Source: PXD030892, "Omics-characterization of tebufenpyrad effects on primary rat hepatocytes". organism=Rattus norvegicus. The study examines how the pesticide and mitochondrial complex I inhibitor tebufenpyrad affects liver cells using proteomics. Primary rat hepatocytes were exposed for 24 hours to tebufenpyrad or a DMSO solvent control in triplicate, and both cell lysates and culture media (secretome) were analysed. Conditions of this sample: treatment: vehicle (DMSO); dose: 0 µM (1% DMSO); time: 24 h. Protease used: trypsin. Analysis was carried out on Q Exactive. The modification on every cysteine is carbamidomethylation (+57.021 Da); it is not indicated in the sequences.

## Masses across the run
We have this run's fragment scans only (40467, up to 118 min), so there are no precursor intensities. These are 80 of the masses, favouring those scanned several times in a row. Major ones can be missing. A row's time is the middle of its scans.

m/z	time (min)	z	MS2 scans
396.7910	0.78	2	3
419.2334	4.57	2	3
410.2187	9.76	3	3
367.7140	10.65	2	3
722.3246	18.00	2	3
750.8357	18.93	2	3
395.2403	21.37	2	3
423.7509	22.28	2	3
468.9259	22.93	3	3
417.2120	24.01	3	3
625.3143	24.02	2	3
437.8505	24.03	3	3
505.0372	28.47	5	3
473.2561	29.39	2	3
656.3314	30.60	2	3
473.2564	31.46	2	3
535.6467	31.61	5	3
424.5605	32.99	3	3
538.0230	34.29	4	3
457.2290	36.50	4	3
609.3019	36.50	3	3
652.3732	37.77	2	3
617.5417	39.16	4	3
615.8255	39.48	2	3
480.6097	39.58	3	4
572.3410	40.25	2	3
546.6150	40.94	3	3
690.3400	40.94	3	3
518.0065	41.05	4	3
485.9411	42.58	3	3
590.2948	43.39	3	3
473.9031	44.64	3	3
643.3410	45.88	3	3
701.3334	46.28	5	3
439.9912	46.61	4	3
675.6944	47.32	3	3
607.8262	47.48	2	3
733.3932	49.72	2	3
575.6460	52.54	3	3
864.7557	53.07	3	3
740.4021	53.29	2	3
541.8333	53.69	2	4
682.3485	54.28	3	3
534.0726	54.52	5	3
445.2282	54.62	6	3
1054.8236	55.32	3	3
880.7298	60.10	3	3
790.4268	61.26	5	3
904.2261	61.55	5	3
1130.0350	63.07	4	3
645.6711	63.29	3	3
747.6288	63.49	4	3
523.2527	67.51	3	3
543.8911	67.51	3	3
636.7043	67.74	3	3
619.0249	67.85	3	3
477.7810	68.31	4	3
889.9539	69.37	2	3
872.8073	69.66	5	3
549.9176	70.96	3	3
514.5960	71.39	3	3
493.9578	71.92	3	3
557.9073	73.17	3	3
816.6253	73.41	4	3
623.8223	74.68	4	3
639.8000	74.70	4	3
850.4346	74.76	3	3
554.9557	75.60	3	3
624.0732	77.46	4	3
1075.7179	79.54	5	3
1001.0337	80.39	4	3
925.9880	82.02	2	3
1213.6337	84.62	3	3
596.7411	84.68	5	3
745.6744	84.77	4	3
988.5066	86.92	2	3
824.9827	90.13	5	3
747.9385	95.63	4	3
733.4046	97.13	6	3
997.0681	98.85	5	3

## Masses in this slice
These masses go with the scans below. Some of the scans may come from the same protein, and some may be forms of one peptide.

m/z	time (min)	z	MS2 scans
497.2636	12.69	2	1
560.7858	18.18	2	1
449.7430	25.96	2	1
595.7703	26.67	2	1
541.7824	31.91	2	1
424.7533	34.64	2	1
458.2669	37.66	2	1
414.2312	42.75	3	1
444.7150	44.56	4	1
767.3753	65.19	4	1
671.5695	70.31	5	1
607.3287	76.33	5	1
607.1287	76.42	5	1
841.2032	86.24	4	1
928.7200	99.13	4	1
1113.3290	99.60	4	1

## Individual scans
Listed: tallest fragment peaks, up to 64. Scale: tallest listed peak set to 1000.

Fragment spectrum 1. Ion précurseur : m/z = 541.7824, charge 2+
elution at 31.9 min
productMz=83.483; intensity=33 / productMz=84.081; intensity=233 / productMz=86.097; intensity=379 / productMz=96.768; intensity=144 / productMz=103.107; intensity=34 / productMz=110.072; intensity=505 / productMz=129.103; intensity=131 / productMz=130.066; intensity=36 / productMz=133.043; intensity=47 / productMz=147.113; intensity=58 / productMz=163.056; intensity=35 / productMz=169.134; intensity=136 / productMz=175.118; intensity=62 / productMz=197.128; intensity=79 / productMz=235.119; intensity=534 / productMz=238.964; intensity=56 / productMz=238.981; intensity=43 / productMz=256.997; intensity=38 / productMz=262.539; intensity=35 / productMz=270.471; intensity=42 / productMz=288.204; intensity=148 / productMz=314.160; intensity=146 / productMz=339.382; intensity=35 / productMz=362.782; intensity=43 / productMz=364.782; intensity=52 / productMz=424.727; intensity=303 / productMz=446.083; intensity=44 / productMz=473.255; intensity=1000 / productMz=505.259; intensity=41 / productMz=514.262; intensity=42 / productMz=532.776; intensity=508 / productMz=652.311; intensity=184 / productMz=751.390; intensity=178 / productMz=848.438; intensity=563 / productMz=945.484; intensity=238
Ion assignments: y(1)+ 175.118 | y(4)+ 505.259 | y(5)+ 652.311 | y(6)+ 751.390 | y(7)+ 848.438 | y(7)++ 424.727 | y(8)+ 945.484 | y(8)++ 473.255 | b(2)+ 235.119 | b(3)-H2O+ 314.160 | precursor-H2O++ 532.776 | int. PV-CO 169.134 | int. PV 197.128 | imm L/I 86.097 | imm H 110.072 | imm C(cam) 133.043
ID: HPPVFGLCR, 99%

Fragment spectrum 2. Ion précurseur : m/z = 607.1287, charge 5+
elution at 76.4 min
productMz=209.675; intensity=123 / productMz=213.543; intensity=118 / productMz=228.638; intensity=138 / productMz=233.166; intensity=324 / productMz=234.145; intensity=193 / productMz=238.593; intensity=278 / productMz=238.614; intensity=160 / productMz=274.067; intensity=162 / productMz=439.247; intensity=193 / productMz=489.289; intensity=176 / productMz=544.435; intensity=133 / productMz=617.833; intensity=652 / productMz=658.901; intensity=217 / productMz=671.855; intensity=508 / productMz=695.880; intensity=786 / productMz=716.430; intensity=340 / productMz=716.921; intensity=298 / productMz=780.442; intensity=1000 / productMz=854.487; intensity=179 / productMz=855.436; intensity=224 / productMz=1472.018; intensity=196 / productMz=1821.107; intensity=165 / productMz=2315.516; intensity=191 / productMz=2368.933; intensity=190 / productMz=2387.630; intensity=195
Ion assignments: y(2)+ 234.145 | y(7)+ 855.436 | y(11)++ 671.855 | b(7)++ 439.247 | b(11)++ 617.833 | b(13)++ 695.880
ID: IRDLELHVSGNVGWLLNLFHNQIESK, 60%

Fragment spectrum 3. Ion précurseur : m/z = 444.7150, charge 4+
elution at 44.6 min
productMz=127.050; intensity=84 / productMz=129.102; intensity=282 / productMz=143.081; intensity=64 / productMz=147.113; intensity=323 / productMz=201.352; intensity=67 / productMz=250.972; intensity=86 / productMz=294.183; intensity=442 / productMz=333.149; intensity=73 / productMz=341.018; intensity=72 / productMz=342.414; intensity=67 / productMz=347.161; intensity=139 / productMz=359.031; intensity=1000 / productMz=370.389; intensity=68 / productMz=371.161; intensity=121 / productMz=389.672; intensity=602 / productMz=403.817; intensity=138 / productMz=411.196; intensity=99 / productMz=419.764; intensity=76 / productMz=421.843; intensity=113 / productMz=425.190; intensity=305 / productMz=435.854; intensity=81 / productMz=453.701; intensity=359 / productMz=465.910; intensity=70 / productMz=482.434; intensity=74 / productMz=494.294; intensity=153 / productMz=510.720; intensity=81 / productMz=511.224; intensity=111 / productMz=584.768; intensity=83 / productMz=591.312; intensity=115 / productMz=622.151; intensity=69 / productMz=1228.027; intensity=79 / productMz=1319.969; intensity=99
Ion assignments: no assignments
ID: not identified

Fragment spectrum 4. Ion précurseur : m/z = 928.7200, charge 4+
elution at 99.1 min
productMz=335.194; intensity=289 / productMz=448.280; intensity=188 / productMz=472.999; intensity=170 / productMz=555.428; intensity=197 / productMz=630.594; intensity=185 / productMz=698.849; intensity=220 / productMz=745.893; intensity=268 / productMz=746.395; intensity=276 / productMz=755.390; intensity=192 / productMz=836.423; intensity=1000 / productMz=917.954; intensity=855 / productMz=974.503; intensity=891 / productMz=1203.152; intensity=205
Ion assignments: y(3)+ 335.194 | y(4)+ 448.280 | b(15)++ 836.423 | b(16)++ 917.954 | b(17)++ 974.503 | b(14)-H2O++ 745.893 | b(14)-H2O++ 13C 746.395
ID: VSDAHLDRVETATIYYLVLDVIESDCWVLSTK isolated at M+1, 60%

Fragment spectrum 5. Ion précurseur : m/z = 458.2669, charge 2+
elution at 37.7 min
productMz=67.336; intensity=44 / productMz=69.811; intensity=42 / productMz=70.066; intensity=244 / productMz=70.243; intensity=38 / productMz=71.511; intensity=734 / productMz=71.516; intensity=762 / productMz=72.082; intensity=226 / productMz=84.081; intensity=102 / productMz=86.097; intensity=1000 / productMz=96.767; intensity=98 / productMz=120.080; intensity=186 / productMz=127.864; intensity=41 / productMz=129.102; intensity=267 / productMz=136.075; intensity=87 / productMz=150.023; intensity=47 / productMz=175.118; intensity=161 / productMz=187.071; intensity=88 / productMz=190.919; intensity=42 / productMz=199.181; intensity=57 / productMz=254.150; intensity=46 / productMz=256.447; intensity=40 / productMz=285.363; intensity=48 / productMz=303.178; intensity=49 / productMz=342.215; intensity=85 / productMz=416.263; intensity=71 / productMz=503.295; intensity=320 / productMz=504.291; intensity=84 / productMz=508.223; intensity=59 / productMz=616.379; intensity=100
Ion assignments: y(1)+ 175.118 | y(2)+ 303.178 | y(3)+ 416.263 | y(4)+ 503.295 | y(5)+ 616.379 | b(2)+ 187.071 | imm L/I 86.097
ID: EGLLSLQR, 99%

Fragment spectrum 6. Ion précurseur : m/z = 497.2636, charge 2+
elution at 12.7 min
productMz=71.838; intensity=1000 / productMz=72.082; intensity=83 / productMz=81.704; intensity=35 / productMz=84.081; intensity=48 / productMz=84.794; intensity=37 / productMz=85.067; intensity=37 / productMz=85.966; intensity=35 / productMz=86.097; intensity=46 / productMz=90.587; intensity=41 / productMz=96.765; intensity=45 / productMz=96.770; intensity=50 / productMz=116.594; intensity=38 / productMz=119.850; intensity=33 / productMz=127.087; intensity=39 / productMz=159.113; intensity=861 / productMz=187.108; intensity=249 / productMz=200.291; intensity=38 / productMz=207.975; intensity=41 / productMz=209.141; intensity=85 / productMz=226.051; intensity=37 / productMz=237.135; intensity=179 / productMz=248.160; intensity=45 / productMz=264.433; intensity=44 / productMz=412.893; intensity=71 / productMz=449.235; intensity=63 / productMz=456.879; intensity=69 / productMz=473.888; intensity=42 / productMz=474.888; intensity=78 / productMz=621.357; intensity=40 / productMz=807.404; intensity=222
Ion assignments: y(2)+ 248.160 | y(4)+ 449.235 | b(2)+ 187.108 | a(2)+ 159.113 | imm V 72.082 | imm K-NH3 84.081 | imm L/I 86.097
ID: SVSSALSNTK, 90%

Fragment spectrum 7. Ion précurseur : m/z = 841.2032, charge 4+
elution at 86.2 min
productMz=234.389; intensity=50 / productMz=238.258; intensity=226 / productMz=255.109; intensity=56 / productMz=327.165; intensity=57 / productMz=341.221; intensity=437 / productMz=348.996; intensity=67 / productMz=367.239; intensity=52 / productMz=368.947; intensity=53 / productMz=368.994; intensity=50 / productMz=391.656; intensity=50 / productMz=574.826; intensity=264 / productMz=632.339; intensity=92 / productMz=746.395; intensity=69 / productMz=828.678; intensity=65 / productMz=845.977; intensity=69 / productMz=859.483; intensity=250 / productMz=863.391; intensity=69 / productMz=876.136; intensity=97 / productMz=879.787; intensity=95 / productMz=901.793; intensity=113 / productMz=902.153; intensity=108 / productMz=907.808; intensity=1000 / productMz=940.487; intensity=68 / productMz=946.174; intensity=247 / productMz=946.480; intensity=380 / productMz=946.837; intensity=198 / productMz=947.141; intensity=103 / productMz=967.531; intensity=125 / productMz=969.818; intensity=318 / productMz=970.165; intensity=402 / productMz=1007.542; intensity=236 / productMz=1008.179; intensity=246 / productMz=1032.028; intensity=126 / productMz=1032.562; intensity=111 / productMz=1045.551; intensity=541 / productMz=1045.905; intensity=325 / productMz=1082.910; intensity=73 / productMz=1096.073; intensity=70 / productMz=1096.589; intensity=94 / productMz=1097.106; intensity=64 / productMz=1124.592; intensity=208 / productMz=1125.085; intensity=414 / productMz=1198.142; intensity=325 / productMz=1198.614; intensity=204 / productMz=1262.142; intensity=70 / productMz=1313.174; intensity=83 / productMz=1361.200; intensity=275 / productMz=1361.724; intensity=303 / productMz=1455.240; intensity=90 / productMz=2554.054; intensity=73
Ion assignments: y(10)++ 574.826 | y(11)++ 632.339 | y(13)++ 746.395 | y(15)++ 859.483 | y(17)++ 967.531 | y(18)++ 1032.028 | y(19)++ 1096.073 | y(20)++ 1124.592 | y(21)++ 1198.142 | y(23)++ 1262.142 | y(25)++ 1361.200 | y(25)+++ 907.808 | y(27)+++ 969.818 | y(28)+++ 1007.542 | b(3)+ 341.221 | b(11)-NH3+ 1096.589 | b(23)-NH3++ 1198.614 | int. PTGA 327.165 | y(20)++ 13C 1125.085
ID: VQLLADPTGAFGKETDLLLDDSLVSLFGNRR isolated at M+1, 90%

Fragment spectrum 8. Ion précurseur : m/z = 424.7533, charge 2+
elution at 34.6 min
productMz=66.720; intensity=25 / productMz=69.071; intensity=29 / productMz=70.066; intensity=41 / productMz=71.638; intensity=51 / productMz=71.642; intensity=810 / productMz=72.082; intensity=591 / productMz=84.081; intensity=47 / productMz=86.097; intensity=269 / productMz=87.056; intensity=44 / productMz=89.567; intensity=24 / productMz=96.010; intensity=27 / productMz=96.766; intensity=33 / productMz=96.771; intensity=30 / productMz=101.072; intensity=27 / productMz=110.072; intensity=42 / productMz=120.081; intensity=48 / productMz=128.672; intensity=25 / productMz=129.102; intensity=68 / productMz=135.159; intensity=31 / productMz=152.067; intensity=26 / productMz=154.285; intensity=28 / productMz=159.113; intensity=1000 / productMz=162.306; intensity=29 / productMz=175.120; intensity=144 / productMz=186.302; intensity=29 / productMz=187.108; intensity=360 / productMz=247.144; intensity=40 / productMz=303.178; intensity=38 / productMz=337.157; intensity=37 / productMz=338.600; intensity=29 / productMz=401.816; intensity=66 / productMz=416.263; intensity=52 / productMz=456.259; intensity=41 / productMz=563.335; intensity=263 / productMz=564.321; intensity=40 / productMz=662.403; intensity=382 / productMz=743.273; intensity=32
Ion assignments: y(1)+ 175.120 | y(2)+ 303.178 | y(3)+ 416.263 | y(4)+ 563.335 | y(5)+ 662.403 | b(2)+ 187.108 | a(2)+ 159.113 | int. VF 247.144 | imm V 72.082 | imm L/I 86.097 | imm Q 101.072 | imm F 120.081
ID: SVVFLQR, 99%

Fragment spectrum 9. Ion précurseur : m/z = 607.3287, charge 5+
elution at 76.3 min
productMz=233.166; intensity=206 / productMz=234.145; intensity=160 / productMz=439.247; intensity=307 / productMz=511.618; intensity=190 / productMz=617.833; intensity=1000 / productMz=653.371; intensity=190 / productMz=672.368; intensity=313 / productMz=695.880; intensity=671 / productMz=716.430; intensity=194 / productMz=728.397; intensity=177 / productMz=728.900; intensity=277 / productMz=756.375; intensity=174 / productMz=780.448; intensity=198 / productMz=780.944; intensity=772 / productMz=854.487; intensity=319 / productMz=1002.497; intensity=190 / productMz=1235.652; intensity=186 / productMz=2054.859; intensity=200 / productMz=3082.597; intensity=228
Ion assignments: y(2)+ 234.145 | y(8)+ 1002.497 | y(12)++ 728.397 | b(7)++ 439.247 | b(11)++ 617.833 | b(13)++ 695.880 | y(12)++ 13C 728.900
ID: IRDLELHVSGNVGWLLNLFHNQIESK isolated at M+1, 60%

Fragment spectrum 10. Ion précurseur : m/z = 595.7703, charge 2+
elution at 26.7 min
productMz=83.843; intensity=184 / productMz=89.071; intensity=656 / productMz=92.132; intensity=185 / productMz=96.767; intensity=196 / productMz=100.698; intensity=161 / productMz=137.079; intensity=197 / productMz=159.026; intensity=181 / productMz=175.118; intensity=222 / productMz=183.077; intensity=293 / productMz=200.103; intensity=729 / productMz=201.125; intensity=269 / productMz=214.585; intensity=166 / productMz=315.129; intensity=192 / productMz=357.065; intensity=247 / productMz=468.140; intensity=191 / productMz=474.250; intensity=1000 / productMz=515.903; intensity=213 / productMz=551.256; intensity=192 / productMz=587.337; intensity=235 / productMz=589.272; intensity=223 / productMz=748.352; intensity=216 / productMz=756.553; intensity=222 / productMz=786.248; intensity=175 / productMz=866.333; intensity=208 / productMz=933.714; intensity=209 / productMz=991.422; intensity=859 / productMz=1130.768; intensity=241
Ion assignments: y(1)+ 175.118 | y(4)+ 474.250 | y(5)+ 587.337 | y(8)+ 991.422 | b(2)+ 200.103 | b(3)+ 315.129 | b(2)-NH3+ 183.077
ID: AQDECLPAMR, 99%

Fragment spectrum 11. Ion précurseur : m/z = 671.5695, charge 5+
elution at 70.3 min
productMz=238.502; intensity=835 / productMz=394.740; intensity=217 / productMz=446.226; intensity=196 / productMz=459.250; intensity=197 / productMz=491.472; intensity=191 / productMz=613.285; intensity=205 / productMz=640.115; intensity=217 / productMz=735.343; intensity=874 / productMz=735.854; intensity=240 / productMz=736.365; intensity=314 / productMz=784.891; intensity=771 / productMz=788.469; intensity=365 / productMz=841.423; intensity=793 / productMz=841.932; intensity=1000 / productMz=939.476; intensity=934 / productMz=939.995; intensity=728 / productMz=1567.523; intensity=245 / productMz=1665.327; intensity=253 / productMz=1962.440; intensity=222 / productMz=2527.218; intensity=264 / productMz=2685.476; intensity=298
Ion assignments: y(3)+ 459.250 | y(12)++ 735.343 | y(13)++ 784.891 | y(14)++ 841.423 | y(16)++ 939.476 | y(14)++ 13C 841.932
ID: LLEVAPARPVVPAYPVLVFVAQHDSPEFHR, 60%

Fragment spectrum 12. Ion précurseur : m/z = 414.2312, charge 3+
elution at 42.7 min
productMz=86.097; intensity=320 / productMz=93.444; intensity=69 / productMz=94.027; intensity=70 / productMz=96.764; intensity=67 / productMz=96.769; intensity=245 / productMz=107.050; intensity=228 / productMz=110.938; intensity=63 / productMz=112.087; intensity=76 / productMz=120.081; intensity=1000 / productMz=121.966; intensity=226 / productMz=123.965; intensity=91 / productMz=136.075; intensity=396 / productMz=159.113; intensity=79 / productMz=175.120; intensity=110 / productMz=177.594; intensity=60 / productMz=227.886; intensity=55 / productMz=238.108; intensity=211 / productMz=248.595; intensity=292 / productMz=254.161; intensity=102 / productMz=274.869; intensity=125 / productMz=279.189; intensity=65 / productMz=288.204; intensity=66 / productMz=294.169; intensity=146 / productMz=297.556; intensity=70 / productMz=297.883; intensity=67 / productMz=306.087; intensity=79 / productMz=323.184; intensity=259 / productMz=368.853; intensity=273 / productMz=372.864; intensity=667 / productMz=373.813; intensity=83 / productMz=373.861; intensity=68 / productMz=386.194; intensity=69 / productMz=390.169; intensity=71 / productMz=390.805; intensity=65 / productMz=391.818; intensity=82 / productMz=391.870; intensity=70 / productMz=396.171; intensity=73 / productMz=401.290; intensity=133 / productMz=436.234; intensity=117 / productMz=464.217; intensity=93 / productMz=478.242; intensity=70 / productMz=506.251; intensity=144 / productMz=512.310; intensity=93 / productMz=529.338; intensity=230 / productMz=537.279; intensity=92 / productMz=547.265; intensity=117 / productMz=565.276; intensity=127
Ion assignments: y(1)+ 175.120 | y(2)+ 288.204 | y(3)+ 401.290 | y(4)+ 529.338 | b(4)+ 464.217 | b(5)+ 565.276 | y(4)-NH3+ 512.310 | b(5)-H2O+ 547.265 | a(4)+ 436.234 | a(5)+ 537.279 | imm L/I 86.097 | imm R-NH3 112.087 | imm F 120.081 | imm Y 136.075
ID: RSGYTFQLLR, 99%

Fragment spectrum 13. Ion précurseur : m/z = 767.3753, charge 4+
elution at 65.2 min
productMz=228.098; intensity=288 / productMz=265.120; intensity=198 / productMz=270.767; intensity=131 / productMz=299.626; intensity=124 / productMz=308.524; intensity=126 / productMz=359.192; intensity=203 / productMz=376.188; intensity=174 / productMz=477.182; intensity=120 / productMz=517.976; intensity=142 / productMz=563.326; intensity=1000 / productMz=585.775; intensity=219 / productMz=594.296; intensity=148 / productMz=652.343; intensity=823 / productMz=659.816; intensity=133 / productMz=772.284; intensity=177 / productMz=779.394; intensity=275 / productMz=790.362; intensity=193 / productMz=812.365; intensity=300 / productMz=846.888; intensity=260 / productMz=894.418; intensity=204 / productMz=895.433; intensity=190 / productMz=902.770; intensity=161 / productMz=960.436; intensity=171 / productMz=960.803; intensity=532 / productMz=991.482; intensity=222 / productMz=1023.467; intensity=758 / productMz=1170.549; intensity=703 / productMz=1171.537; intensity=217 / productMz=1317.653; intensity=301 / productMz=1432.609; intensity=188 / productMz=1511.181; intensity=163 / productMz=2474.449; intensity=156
Ion assignments: y(4)+ 563.326 | y(6)+ 779.394 | y(7)+ 894.418 | y(8)+ 1023.467 | y(9)+ 1170.549 | y(9)++ 585.775 | y(11)+ 1432.609 | y(12)++ 790.362 | y(13)++ 846.888 | y(22)++ 1317.653 | int. SSAL 359.192
ID: SVSSALSNTKDSPVLFDFFEDSEPYRK isolated at M+1, 90%

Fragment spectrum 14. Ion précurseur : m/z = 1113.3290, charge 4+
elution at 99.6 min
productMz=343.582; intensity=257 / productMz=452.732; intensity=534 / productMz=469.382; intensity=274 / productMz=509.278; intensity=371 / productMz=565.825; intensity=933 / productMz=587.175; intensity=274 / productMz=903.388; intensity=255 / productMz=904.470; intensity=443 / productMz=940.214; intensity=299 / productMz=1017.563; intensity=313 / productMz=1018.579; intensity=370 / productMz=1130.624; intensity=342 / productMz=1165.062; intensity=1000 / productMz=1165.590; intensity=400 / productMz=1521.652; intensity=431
Ion assignments: y(20)++ 1165.062 | b(9)+ 904.470 | b(9)++ 452.732 | b(10)+ 1017.563 | b(10)++ 509.278 | b(11)+ 1130.624 | b(11)++ 565.825
ID: HGVTPNIQGLLLVSGIYDLEPLVFTSQNDLLHMTLEDAER isolated at M+2, 55%

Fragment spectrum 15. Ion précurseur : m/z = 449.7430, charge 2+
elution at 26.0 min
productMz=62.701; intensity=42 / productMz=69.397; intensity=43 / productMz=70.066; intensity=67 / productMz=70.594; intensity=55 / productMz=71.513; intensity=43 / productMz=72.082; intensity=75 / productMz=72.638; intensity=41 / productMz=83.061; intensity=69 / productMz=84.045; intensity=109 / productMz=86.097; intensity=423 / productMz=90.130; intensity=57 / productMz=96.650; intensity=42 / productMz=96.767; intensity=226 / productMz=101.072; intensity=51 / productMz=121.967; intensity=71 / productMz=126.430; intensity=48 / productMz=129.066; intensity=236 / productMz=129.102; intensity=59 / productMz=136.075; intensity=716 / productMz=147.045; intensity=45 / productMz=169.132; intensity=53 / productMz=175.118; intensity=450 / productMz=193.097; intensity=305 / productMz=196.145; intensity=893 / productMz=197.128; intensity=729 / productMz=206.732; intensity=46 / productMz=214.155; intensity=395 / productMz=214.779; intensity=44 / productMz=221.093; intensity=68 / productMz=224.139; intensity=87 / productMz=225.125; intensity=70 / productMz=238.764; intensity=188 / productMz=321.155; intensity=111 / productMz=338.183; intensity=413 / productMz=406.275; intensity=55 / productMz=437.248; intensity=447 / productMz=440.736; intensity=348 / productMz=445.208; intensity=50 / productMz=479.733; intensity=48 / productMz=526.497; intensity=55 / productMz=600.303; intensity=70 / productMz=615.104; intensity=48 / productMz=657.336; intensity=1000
Ion assignments: y(1)+ 175.118 | y(2)+ 338.183 | y(3)+ 437.248 | y(4)+ 600.303 | y(5)+ 657.336 | y(2)-NH3+ 321.155 | b(2)-H2O+ 224.139 | b(2)-NH3+ 225.125 | b(4)-NH3+ 445.208 | a(1)+ 101.072 | a(2)+ 214.155 | precursor-H2O++ 440.736 | int. GY-CO 193.097 | int. GY 221.093 | imm V 72.082 | imm Q-NH3 84.045 | imm L/I 86.097 | imm Y 136.075
ID: QIGYVYR, 99%

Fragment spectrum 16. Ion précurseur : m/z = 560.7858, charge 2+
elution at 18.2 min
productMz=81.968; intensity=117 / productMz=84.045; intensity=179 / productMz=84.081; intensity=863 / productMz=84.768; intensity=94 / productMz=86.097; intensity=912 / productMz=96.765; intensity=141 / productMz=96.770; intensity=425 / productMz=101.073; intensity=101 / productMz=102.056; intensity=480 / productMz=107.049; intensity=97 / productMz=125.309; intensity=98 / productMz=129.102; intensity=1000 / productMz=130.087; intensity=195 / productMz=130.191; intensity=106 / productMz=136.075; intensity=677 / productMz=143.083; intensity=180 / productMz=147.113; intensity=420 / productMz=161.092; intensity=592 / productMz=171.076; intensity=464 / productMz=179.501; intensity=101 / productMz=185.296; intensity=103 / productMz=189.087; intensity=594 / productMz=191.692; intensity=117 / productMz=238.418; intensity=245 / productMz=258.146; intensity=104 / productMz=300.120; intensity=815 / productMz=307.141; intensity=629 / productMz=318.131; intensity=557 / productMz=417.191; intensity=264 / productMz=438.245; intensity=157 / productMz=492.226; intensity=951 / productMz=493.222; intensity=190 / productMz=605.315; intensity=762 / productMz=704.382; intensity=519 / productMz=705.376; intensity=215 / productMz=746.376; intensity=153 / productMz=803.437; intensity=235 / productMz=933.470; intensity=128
Ion assignments: y(1)+ 147.113 | y(2)+ 307.141 | y(4)+ 492.226 | y(5)+ 605.315 | y(6)+ 704.382 | y(7)+ 803.437 | b(2)+ 189.087 | b(3)+ 318.131 | b(4)+ 417.191 | y(1)-H2O+ 129.102 | y(1)-NH3+ 130.087 | b(2)-H2O+ 171.076 | b(3)-H2O+ 300.120 | a(2)+ 161.092 | imm E-H2O 84.045 | imm K-NH3 84.081 | imm L/I 86.097 | imm E 102.056
ID: TSEVVIGQCK, 99%

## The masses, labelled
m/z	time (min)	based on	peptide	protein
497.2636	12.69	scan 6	SVSSALSNTK	a variant or close relative of Hrg
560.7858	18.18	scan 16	TSEVVIGQCK	Hrg
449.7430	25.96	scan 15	QIGYVYR	Hrg
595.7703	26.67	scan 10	AQDECLPAMR	Hrg
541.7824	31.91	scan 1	HPPVFGLCR	Hrg
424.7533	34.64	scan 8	SVVFLQR	Afmid
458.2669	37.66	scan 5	EGLLSLQR	Lbp
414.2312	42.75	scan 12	RSGYTFQLLR	Hrg
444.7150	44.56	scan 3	unassigned	-
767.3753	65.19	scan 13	SVSSALSNTKDSPVLFDFFEDSEPYRK isolated at M+1	a variant or close relative of Hrg
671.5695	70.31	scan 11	LLEVAPARPVVPAYPVLVFVAQHDSPEFHR (uncertain)	Afmid, if the peptide is right
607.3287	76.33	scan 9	IRDLELHVSGNVGWLLNLFHNQIESK isolated at M+1 (uncertain)	Lbp, if the peptide is right
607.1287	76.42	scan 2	IRDLELHVSGNVGWLLNLFHNQIESK (uncertain)	Lbp, if the peptide is right
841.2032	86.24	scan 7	VQLLADPTGAFGKETDLLLDDSLVSLFGNRR isolated at M+1	Prdx5
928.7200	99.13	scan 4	VSDAHLDRVETATIYYLVLDVIESDCWVLSTK isolated at M+1 (uncertain)	a variant or close relative of Hrg, if the peptide is right
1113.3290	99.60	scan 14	HGVTPNIQGLLLVSGIYDLEPLVFTSQNDLLHMTLEDAER isolated at M+2 (uncertain)	Afmid, if the peptide is right

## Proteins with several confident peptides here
- Scans 1, 6, 10, 12, 13, 15 and 16: 7 peptides of Histidine-rich glycoprotein (Hrg, Q99PS8) or of its close relatives. Scan 4 may belong here too.